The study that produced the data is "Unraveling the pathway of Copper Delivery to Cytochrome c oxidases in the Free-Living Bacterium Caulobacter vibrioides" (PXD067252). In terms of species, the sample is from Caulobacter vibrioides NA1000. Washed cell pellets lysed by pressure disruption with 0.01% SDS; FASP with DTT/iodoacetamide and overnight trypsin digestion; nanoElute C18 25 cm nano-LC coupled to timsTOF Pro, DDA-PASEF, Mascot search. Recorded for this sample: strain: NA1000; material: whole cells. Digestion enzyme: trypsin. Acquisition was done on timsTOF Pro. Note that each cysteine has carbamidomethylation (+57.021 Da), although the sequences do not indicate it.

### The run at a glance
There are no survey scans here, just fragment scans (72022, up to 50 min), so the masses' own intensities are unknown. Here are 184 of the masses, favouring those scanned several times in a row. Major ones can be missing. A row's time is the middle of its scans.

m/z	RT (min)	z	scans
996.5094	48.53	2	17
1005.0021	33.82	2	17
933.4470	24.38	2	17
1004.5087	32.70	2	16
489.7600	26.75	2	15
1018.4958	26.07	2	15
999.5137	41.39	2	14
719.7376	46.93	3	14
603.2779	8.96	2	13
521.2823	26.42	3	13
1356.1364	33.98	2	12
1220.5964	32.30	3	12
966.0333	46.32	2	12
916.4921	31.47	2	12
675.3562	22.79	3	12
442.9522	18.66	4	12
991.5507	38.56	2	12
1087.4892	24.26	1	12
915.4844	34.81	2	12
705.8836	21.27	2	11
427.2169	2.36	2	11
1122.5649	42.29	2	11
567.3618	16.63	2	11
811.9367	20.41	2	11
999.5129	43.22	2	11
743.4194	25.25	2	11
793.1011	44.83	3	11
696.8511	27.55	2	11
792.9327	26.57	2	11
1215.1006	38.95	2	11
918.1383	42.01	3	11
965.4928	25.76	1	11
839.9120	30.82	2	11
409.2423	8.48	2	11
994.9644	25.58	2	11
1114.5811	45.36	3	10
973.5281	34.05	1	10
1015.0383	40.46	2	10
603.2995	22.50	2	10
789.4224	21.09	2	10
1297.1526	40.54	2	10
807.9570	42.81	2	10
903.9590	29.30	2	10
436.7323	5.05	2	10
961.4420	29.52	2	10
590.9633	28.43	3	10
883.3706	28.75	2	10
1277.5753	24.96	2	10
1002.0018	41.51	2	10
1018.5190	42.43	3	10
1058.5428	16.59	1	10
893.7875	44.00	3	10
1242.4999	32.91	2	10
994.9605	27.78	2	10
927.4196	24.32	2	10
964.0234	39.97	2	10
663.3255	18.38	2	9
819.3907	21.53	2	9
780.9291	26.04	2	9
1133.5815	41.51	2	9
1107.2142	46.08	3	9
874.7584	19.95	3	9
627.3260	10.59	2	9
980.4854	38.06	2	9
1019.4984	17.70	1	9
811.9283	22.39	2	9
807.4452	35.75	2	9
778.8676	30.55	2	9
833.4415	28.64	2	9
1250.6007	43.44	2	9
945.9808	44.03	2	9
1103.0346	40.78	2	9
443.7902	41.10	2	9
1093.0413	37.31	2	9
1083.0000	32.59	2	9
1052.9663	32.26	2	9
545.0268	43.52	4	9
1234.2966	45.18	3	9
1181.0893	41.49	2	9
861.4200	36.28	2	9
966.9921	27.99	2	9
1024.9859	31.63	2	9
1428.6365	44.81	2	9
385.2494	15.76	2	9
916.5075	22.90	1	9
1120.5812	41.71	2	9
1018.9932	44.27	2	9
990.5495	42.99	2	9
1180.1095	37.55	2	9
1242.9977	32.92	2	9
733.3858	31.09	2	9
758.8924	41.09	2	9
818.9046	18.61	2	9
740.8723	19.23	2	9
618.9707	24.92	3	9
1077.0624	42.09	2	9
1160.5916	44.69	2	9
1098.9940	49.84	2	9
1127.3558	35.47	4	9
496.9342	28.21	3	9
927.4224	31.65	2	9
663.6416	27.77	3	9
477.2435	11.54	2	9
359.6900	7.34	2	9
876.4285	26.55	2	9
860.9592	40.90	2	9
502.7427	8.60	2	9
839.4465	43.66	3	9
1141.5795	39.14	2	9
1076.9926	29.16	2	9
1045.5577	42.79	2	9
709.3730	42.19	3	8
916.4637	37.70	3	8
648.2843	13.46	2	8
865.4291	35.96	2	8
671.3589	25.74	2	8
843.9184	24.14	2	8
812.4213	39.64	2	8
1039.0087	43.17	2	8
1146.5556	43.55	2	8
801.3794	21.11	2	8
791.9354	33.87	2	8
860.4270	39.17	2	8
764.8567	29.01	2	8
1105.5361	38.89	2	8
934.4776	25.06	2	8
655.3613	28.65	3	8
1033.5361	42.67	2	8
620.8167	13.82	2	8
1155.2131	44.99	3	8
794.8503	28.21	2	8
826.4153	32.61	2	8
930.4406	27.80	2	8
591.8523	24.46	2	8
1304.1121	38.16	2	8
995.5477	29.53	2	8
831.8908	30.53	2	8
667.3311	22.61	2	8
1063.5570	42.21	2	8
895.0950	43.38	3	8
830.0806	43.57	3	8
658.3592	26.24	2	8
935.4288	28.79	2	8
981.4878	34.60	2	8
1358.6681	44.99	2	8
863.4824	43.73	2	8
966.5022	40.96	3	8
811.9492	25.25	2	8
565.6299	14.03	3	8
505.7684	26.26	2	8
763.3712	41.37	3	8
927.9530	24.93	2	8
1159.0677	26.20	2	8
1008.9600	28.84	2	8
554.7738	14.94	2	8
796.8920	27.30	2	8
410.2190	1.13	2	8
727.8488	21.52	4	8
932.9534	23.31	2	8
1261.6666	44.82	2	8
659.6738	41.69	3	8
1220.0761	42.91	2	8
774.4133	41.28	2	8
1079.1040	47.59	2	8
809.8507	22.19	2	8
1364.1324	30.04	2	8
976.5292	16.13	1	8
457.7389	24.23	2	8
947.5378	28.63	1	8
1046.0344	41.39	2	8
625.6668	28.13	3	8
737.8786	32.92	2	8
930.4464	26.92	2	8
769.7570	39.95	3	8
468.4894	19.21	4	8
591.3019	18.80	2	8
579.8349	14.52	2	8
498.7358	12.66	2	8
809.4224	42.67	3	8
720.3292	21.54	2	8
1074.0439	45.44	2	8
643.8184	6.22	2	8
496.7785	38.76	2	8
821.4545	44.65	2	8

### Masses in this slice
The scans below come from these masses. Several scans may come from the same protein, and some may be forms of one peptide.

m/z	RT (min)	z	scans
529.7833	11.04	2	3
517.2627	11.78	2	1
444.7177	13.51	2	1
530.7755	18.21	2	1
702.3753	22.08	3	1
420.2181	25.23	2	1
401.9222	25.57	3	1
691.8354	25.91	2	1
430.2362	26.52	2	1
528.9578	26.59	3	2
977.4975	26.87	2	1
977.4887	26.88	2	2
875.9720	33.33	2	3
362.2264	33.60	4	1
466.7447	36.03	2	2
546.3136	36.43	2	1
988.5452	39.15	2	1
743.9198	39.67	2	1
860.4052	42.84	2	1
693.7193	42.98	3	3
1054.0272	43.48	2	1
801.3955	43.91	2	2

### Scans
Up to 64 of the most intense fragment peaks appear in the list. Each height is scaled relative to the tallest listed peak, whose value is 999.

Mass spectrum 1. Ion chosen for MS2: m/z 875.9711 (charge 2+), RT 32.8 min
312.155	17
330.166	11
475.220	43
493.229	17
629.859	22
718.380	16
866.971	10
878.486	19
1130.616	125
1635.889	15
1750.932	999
Assignment: DLTYKPGVGLVSSTGTR
Probability correct: 90%
Lower-ranked matches: n/a
Interpreted peaks: 1130.62 y12, 629.86 y13²⁺, 330.17 b3, 493.23 b4, 718.38 b6, 312.16 b3-H2O, 475.22 b4-H2O, 866.97 precursor-H2O²⁺, 1750.93 precursor

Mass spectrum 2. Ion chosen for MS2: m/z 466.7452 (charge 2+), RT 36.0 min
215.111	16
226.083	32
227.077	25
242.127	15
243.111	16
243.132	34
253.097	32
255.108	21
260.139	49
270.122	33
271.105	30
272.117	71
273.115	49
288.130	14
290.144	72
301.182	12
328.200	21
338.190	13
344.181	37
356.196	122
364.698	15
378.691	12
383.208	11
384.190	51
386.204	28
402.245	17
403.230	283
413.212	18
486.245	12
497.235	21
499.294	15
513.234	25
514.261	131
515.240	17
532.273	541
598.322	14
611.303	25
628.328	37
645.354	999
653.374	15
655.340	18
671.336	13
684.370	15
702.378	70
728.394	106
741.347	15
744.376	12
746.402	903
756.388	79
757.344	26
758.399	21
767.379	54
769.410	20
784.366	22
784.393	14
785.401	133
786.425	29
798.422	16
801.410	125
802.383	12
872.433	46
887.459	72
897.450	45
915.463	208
Assignment: WTLELDR
Probability correct: 99%
Lower-ranked matches: n/a
Interpreted peaks: 290.14 y2, 403.23 y3, 532.27 y4, 645.35 y5, 746.40 y6, 288.13 b2, 273.12 y2-NH3, 386.20 y3-NH3, 514.26 y4-H2O, 515.24 y4-NH3, 628.33 y5-NH3, 728.39 y6-H2O, 364.70 y6-H2O²⁺, 270.12 b2-H2O, 383.21 b3-H2O, 260.14 a2, 243.13 internal LE, 344.18 internal TLE

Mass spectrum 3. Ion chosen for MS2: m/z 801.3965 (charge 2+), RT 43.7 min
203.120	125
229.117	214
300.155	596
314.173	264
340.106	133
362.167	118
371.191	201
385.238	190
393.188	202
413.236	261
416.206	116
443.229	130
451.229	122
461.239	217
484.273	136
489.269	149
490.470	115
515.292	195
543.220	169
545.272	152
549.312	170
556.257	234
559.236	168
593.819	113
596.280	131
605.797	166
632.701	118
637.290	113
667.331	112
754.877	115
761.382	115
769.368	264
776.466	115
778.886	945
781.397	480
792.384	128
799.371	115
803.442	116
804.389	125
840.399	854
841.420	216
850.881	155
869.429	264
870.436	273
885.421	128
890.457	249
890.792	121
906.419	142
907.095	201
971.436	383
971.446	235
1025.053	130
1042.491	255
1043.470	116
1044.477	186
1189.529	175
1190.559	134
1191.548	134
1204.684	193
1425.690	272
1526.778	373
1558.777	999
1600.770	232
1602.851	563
Assignment: VEALFAMANVYSMR
Probability correct: 99%
Lower-ranked matches: n/a
Interpreted peaks: 393.19 y3, 556.26 y4, 769.37 y6, 840.40 y7, 971.45 y8, 1042.49 y9, 1189.53 y10, 229.12 b2, 300.16 b3, 413.24 b4, 792.38 precursor-H2O²⁺, 461.24 internal EALF

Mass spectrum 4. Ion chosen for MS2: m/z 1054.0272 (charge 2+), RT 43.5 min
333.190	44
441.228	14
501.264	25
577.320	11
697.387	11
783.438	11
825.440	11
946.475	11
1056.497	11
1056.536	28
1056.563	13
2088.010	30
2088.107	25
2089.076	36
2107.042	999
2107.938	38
Assignment: KSDGLPVGAVQGFCNMLWK
Probability correct: 90%
Lower-ranked matches: n/a
Interpreted peaks: 333.19 y2, 577.32 y4, 946.48 y17²⁺, 501.26 b5, 697.39 b7, 825.44 b9, 2107.04 precursor

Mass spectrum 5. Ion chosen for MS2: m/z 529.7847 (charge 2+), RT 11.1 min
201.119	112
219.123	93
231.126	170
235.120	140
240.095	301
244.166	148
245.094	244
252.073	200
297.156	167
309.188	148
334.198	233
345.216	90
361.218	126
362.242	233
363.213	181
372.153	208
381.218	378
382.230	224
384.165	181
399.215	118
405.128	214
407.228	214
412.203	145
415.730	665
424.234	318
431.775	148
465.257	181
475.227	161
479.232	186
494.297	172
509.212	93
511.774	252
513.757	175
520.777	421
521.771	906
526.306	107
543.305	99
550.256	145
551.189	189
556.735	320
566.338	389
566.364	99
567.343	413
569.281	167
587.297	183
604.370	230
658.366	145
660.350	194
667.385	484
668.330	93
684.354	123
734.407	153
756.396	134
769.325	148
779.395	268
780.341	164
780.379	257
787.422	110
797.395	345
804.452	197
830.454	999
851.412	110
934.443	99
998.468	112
Assignment: EVYTGKHPK
Probability correct: 99%
Lower-ranked matches: n/a
Interpreted peaks: 244.17 y2, 381.22 y3, 566.34 y5, 667.39 y6, 334.20 y6²⁺, 830.45 y7, 415.73 y7²⁺, 465.26 y8²⁺, 550.26 b5, 363.21 y3-H2O, 475.23 b4-H2O, 797.40 b7-H2O, 520.78 precursor-H2O²⁺, 424.23 internal TGKH

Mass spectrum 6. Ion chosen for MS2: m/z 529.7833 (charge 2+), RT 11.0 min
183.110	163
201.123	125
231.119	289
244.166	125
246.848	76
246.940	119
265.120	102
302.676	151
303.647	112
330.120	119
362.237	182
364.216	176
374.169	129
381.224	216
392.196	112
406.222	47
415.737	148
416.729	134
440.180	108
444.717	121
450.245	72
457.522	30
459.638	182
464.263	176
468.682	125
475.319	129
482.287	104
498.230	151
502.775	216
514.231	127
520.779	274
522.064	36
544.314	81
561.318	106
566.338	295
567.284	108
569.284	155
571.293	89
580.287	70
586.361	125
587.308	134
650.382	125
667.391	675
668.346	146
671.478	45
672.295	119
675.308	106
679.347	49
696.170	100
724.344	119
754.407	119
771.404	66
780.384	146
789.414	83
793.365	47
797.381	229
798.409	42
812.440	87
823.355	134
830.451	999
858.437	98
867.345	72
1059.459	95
Same precursor as scan 5 and at about the same time. The peaks in common include that scan's y2, y3, y5, y6 and y7.
Assignment: EVYTGKHPK
Probability correct: 99%
Lower-ranked matches: n/a
Interpreted peaks: 244.17 y2, 381.22 y3, 566.34 y5, 667.39 y6, 830.45 y7, 812.44 y7-H2O, 374.17 b3-H2O, 797.38 b7-H2O, 201.12 a2, 520.78 precursor-H2O²⁺

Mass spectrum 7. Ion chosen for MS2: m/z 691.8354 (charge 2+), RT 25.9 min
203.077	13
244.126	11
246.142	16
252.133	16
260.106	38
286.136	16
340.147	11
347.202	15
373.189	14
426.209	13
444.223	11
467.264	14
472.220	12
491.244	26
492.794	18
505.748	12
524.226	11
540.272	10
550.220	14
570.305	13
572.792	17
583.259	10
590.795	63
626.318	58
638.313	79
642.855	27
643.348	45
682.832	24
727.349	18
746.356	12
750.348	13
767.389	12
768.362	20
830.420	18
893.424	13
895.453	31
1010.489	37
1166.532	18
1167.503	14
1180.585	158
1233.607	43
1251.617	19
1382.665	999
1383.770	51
Assignment: MAGLDKEFSGEAK
Probability correct: 99%
Lower-ranked matches: n/a
Interpreted peaks: 491.24 y5, 638.31 y6, 895.45 y8, 1010.49 y9, 505.75 y9²⁺, 1180.59 y11, 590.80 y11²⁺, 1251.62 y12, 626.32 y12²⁺, 260.11 b3, 373.19 b4, 583.26 b11²⁺, 1233.61 y12-H2O, 727.35 b7-H2O, 682.83 precursor-H2O²⁺, 1382.67 precursor

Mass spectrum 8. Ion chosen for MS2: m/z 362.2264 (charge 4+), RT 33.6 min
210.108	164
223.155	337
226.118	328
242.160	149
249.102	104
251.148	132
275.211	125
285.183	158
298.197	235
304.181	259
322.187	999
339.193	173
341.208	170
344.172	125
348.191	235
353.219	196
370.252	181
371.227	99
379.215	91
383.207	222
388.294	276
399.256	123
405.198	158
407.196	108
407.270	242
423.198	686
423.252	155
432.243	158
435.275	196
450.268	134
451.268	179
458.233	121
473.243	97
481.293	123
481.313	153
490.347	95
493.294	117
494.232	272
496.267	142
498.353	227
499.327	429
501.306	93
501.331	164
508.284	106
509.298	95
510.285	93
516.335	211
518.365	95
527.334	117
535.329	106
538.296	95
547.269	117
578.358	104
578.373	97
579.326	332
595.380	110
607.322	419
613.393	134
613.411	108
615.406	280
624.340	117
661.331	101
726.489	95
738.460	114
Assignment: LLAHIGDIPQLKK
Probability correct: 90%
Lower-ranked matches: n/a
Interpreted peaks: 275.21 y2, 388.29 y3, 613.41 y5, 726.49 y6, 435.28 b4, 499.33 y4-NH3

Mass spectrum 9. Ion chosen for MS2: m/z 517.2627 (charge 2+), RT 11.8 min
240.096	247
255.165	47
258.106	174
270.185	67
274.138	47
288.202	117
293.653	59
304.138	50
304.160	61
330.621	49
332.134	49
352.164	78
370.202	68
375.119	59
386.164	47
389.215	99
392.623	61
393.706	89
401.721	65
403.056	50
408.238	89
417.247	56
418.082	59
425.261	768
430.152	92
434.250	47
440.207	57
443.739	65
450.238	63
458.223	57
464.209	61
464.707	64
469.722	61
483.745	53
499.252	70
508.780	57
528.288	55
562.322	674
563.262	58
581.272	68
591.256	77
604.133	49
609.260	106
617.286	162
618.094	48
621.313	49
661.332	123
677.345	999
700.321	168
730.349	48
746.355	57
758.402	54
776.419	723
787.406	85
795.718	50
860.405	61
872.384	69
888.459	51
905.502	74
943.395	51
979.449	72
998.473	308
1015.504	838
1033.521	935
Assignment: EQVDHHLR
Probability correct: 99%
Lower-ranked matches: n/a
Interpreted peaks: 288.20 y2, 425.26 y3, 562.32 y4, 677.35 y5, 776.42 y6, 258.11 b2, 609.26 b5, 408.24 y3-NH3, 758.40 y6-H2O, 443.74 y7-H2O²⁺, 240.10 b2-H2O, 591.26 b5-H2O, 1033.52 precursor

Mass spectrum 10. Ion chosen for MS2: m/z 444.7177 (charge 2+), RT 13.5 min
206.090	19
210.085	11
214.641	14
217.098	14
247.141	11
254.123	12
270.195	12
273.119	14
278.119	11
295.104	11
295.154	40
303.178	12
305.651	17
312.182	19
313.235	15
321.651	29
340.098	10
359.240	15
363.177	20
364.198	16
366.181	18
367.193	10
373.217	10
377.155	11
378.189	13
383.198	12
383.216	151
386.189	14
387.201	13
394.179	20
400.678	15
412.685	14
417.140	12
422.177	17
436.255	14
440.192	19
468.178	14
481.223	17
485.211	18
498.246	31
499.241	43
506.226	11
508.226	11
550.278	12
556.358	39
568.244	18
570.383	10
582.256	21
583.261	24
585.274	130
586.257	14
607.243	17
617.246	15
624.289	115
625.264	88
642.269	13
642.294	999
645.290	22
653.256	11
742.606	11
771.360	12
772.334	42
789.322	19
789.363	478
Assignment: VFGSDAHR
Probability correct: 99%
Lower-ranked matches: n/a
Interpreted peaks: 312.18 y2, 383.22 y3, 498.25 y4, 585.27 y5, 642.29 y6, 321.65 y6²⁺, 789.36 y7, 247.14 b2, 506.23 b5, 295.15 y2-NH3, 568.24 y5-NH3, 624.29 y6-H2O, 625.26 y6-NH3, 771.36 y7-H2O, 772.33 y7-NH3

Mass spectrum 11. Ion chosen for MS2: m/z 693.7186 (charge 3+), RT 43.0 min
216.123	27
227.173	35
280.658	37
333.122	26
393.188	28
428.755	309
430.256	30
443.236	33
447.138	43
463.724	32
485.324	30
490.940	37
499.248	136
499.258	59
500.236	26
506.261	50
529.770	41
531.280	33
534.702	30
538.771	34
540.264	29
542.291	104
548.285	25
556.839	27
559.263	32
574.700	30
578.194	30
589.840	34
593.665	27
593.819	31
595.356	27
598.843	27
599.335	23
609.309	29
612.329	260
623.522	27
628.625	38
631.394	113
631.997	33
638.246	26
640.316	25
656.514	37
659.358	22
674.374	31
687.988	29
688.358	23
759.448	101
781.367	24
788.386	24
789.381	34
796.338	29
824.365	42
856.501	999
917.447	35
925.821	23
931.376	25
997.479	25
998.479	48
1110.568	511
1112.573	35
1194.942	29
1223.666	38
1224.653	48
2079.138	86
Assignment: AHRPPPPEDLIPQFPLVR
Probability correct: 90%
Lower-ranked matches: n/a
Interpreted peaks: 631.39 y5, 759.45 y6, 856.50 y7, 428.76 y7²⁺, 997.48 b9, 499.25 b9²⁺, 1110.57 b10, 1223.67 b11, 612.33 b11²⁺, 542.29 b5-NH3, 2079.14 precursor, 227.17 internal LI

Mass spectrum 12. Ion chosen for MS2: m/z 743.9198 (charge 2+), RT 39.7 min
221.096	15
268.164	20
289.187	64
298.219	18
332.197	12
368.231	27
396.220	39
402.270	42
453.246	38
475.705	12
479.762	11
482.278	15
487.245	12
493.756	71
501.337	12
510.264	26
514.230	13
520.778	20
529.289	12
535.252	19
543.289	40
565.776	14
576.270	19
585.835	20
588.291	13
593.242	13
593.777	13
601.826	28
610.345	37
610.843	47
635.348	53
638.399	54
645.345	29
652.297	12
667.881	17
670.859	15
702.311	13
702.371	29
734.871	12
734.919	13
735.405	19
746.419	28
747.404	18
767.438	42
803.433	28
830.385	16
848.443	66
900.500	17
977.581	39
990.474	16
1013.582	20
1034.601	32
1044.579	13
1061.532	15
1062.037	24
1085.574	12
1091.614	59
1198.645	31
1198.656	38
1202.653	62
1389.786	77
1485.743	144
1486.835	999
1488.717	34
Assignment: none found
Several fragments fit a peptide of similar m/z: KVNSAVFPGLQGGPLEHVIAAK, charge 3, m/z 744.75; its peaks: 289.19 y3, 402.27 y4, 501.34 y5, 638.40 y6, 746.42 b7, 767.44 y7, 900.50 b9, 977.58 y9, 1013.58 b10, 1034.60 y10, 1091.61 y11, 1198.66 b12, 1389.79 y14, 1486.84 y15

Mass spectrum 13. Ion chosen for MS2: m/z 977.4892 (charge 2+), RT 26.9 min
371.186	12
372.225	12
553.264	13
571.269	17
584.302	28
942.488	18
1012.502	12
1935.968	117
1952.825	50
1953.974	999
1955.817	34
Assignment: EAQELAEQLKTEPDGPAK
Probability correct: 60%
Lower-ranked matches: something else [40%]
Interpreted peaks: 372.23 y4, 584.30 y6, 942.49 y9, 571.27 b5, 1012.50 b9, 553.26 b5-H2O, 1953.97 precursor

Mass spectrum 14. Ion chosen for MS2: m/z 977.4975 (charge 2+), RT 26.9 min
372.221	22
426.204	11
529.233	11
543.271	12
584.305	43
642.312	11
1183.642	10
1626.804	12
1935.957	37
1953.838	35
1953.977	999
Assignment: EAQELAEQLKTEPDGPAK
Probability correct: 60%
Lower-ranked matches: something else [40%]
Interpreted peaks: 372.22 y4, 584.31 y6, 1183.64 y11, 642.31 b6, 1953.98 precursor

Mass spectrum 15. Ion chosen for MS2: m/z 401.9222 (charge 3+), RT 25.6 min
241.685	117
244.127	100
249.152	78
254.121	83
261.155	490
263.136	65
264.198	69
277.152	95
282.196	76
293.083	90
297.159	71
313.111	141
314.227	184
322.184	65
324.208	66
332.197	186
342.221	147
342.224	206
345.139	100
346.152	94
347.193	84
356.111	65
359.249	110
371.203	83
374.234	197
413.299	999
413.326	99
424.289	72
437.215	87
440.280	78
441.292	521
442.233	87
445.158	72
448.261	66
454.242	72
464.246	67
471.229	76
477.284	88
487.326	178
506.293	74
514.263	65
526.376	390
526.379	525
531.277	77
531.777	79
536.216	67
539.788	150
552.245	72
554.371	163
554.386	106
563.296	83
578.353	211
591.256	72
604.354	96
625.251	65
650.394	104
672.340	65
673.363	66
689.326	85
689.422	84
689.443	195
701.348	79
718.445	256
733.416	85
Assignment: RKGVIYIINK
Probability correct: 99%
Lower-ranked matches: n/a
Interpreted peaks: 261.16 y2, 374.23 y3, 487.33 y4, 650.39 y5, 342.22 b3, 441.29 b4, 554.37 b5, 244.13 y2-NH3, 324.21 b3-H2O, 314.23 a3, 413.30 a4, 526.38 a5

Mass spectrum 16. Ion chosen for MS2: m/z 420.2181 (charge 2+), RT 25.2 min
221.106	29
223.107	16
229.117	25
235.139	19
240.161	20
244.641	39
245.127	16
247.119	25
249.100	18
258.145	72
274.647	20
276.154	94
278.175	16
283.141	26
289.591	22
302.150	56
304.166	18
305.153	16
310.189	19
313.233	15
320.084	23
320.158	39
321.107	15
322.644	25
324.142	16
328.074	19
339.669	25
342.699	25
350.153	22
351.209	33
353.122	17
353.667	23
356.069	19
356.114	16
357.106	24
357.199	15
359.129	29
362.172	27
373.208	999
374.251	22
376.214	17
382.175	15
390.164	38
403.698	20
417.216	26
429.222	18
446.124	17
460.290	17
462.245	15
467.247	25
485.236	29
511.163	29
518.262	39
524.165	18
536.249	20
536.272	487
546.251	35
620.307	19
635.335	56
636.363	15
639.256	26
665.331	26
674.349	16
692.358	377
Assignment: FGVYPEK
Probability correct: 99%
Lower-ranked matches: n/a
Interpreted peaks: 276.15 y2, 373.21 y3, 536.27 y4, 635.34 y5, 692.36 y6, 304.17 b3, 258.15 y2-H2O, 518.26 y4-H2O, 674.35 y6-H2O, 320.16 internal GVY, 390.16 internal YPE

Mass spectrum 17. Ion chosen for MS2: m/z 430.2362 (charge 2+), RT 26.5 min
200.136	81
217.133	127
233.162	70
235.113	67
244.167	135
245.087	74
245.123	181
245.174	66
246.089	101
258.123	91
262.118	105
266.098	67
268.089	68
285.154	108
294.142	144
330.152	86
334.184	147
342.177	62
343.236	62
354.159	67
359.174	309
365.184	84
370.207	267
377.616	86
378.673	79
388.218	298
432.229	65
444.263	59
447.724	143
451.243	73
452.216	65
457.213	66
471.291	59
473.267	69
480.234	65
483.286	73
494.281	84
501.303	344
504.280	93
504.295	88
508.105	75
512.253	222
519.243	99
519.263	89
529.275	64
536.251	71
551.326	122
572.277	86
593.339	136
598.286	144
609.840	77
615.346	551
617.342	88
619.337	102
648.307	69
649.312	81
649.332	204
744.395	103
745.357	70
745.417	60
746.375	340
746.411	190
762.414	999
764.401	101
Assignment: PFNLGSPK
Probability correct: 99%
Lower-ranked matches: n/a
Interpreted peaks: 244.17 y2, 388.22 y4, 501.30 y5, 615.35 y6, 762.41 y7, 359.17 b3, 529.28 b5, 370.21 y4-H2O, 483.29 y5-H2O, 744.40 y7-H2O, 512.25 b5-NH3, 217.13 a2, 262.12 internal FN, 285.15 internal NLG

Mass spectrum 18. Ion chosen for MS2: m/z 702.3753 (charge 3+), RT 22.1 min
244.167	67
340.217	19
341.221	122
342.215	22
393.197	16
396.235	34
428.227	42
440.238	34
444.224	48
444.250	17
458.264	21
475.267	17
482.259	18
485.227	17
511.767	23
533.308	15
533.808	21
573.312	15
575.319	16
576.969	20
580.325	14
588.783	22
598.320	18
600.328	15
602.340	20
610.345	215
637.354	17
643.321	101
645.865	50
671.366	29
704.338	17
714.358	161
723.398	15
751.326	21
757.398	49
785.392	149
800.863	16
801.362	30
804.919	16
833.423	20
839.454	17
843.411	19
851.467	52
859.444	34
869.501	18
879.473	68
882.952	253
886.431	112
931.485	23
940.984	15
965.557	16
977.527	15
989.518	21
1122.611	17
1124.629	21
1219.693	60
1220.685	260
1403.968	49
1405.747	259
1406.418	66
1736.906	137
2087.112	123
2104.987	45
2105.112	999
Assignment: RVGDGSAAATPGTLDRPAAPPK
Probability correct: 90%
Lower-ranked matches: n/a
Interpreted peaks: 244.17 y2, 341.22 y3, 851.47 y8, 533.31 y10²⁺, 1219.69 y12, 610.35 y12²⁺, 839.45 y18²⁺, 428.23 b4, 643.32 b7, 714.36 b8, 785.39 b9, 393.20 b9²⁺, 886.43 b10, 882.95 b19²⁺, 931.49 b20²⁺, 723.40 y15-NH3²⁺, 757.40 a9, 2105.11 precursor, 396.24 internal RPAA

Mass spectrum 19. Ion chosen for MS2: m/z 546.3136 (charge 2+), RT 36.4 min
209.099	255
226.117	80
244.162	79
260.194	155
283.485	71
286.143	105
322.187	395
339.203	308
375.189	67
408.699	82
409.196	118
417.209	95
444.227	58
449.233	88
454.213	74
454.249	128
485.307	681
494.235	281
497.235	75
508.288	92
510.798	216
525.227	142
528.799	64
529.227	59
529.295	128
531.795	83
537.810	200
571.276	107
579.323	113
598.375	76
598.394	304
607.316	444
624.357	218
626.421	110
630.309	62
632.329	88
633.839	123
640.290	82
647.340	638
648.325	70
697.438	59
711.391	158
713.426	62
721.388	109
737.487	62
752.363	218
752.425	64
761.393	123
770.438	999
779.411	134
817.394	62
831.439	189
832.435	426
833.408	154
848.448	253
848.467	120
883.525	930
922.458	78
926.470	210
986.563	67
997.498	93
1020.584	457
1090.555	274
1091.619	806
Assignment: AHIGDIPQLK
Probability correct: 99%
Lower-ranked matches: n/a
Interpreted peaks: 260.19 y2, 485.31 y4, 598.39 y5, 713.43 y6, 770.44 y7, 883.53 y8, 1020.58 y9, 510.80 y9²⁺, 209.10 b2, 322.19 b3, 494.24 b5, 607.32 b6, 832.44 b8, 752.43 y7-H2O, 579.32 a6, 537.81 precursor-NH3²⁺, 1091.62 precursor, 226.12 internal PQ, 339.20 internal IPQ

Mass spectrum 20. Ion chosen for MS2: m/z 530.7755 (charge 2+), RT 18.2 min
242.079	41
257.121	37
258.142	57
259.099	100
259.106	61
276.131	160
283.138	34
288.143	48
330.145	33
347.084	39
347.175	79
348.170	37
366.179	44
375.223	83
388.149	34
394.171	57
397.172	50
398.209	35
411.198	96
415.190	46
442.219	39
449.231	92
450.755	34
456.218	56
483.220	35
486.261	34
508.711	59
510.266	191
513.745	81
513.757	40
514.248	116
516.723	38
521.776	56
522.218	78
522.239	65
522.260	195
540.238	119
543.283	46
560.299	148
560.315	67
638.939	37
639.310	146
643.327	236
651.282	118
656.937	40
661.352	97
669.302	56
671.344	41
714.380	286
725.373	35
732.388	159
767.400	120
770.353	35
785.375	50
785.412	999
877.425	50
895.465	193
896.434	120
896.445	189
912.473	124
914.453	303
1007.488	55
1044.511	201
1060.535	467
Assignment: FQAAT[Dehydrated]GQVEK
Probability correct: 85%
Lower-ranked matches: something else [15%]
Interpreted peaks: 375.22 y3, 560.30 y5, 714.38 y7, 785.41 y8, 276.13 b2, 347.18 b3, 914.45 b9, 258.14 y2-H2O, 486.26 y4-NH3, 543.28 y5-NH3, 767.40 y8-H2O, 895.47 y9-H2O, 896.45 y9-NH3, 259.11 b2-NH3, 330.15 b3-NH3, 669.30 b7-NH3, 896.43 b9-H2O, 521.78 precursor-H2O²⁺, 522.26 precursor-NH3²⁺, 1060.54 precursor, 283.14 internal AAT[Dehydrated]G

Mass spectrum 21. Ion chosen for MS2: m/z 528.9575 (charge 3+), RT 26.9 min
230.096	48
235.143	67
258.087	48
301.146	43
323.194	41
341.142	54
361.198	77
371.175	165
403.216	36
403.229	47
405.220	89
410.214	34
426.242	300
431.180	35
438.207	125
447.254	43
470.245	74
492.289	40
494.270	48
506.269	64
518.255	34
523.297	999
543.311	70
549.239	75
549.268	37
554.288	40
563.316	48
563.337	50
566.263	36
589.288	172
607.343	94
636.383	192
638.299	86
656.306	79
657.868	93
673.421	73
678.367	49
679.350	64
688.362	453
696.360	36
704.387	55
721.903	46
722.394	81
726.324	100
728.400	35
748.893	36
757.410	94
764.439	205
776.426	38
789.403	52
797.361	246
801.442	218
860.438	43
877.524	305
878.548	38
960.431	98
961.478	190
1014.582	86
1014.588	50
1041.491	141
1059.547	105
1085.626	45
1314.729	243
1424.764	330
Assignment: AAQTQAHIQIPPGPR
Probability correct: 99%
Lower-ranked matches: n/a
Interpreted peaks: 426.24 y4, 523.30 y5, 636.38 y6, 764.44 y7, 877.52 y8, 1014.58 y9, 1085.63 y10, 543.31 y10²⁺, 607.34 y11²⁺, 1314.73 y12, 657.87 y12²⁺, 721.90 y13²⁺, 757.41 y14²⁺, 506.27 y5-NH3, 1424.76 y13-H2O, 748.89 y14-NH3²⁺, 438.21 internal TQAH, 492.29 internal HIQI

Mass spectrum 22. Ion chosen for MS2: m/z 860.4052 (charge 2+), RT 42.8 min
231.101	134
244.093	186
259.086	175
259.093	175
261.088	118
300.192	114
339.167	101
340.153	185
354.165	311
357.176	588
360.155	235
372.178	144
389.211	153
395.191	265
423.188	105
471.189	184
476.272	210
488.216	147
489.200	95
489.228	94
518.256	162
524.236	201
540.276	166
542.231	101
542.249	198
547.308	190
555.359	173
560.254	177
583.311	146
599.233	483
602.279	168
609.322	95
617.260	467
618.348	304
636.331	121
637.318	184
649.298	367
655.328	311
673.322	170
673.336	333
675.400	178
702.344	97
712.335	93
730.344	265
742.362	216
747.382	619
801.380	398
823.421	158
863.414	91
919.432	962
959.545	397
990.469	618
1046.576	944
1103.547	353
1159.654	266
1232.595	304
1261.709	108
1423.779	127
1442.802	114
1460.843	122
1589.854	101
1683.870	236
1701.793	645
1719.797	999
Assignment: QDLMELAGNVMENAGK
Probability correct: 99%
Lower-ranked matches: n/a
Interpreted peaks: 389.21 y4, 518.26 y5, 649.30 y6, 919.43 y9, 990.47 y10, 1103.55 y11, 1232.60 y12, 244.09 b2, 357.18 b3, 488.22 b4, 617.26 b5, 730.34 b6, 801.38 b7, 673.32 y13-H2O²⁺, 339.17 b3-H2O, 340.15 b3-NH3, 471.19 b4-NH3, 712.34 b6-H2O, 702.34 a6, 1719.80 precursor, 360.16 internal DLM, 489.20 internal DLME

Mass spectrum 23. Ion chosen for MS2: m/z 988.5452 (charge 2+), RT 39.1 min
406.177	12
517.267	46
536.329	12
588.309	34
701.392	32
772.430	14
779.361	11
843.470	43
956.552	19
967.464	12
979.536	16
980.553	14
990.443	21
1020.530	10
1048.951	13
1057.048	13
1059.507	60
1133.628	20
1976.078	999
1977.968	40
Assignment: LKGTYTENLIAAIAPSTGR
Probability correct: 90%
Lower-ranked matches: n/a
Interpreted peaks: 517.27 y5, 588.31 y6, 701.39 y7, 772.43 y8, 843.47 y9, 956.55 y10, 1020.53 b9, 1133.63 b10, 979.54 precursor-H2O²⁺, 1976.08 precursor

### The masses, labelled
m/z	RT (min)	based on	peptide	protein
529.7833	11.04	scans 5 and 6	EVYTGKHPK	Uncharacterized protein (A0A0H3C788)
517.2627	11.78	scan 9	EQVDHHLR	histidine kinase (A0A0H3CAV5)
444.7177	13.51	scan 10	VFGSDAHR	Uncharacterized protein (A0A0H3C788)
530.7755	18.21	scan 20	FQAAT[Dehydrated]GQVEK	rpmC
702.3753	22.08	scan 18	RVGDGSAAATPGTLDRPAAPPK	polA
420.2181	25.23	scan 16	FGVYPEK	polA
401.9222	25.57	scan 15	RKGVIYIINK	rpmJ
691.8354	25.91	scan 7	MAGLDKEFSGEAK	ettA
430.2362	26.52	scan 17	PFNLGSPK	polA
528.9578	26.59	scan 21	AAQTQAHIQIPPGPR	ettA
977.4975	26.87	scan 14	EAQELAEQLKTEPDGPAK (uncertain)	Uncharacterized protein (A0A0H3C788), if the peptide is right
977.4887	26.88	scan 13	EAQELAEQLKTEPDGPAK (uncertain)	Uncharacterized protein (A0A0H3C788), if the peptide is right
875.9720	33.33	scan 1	DLTYKPGVGLVSSTGTR	Uncharacterized protein (A0A0H3C788)
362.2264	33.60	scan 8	LLAHIGDIPQLKK	polA
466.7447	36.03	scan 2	WTLELDR	ettA
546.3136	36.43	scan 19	AHIGDIPQLK	polA
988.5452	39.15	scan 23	LKGTYTENLIAAIAPSTGR	polA
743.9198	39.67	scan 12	unknown	-
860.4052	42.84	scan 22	QDLMELAGNVMENAGK	histidine kinase (A0A0H3CAV5)
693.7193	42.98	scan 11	AHRPPPPEDLIPQFPLVR	polA
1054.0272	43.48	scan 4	KSDGLPVGAVQGFCNMLWK	polA
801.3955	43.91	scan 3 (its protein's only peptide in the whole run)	VEALFAMANVYSMR	Low temperature requirement protein A (A0A0H3C920) (rests on one peptide)

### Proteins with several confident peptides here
- Scans 1, 5, 6 and 10: 3 peptides of Uncharacterized protein (CCNA_00585, A0A0H3C788). These scans cover residues 63-71 and 223-247 of its 351 residues. Scans 13 and 14 may belong here too.
- Scans 2, 7 and 21: 3 peptides of Energy-dependent translational throttle protein EttA (ettA, A0A0H3CA59). These scans cover residues 53-65, 226-232 and 304-318 of its 555 residues.
- Scans 4, 8, 11, 16, 17, 18, 19 and 23: 8 peptides of DNA polymerase I (polA, A0A0H3CCK5). These scans cover residues 46-64, 98-115, 188-194, 303-324, 608-615, 667-685 and 744-756 of its 963 residues.
- Scans 9 and 22: 2 peptides of histidine kinase (CCNA_02853, A0A0H3CAV5). These scans cover residues 295-302 and 360-375 of its 465 residues.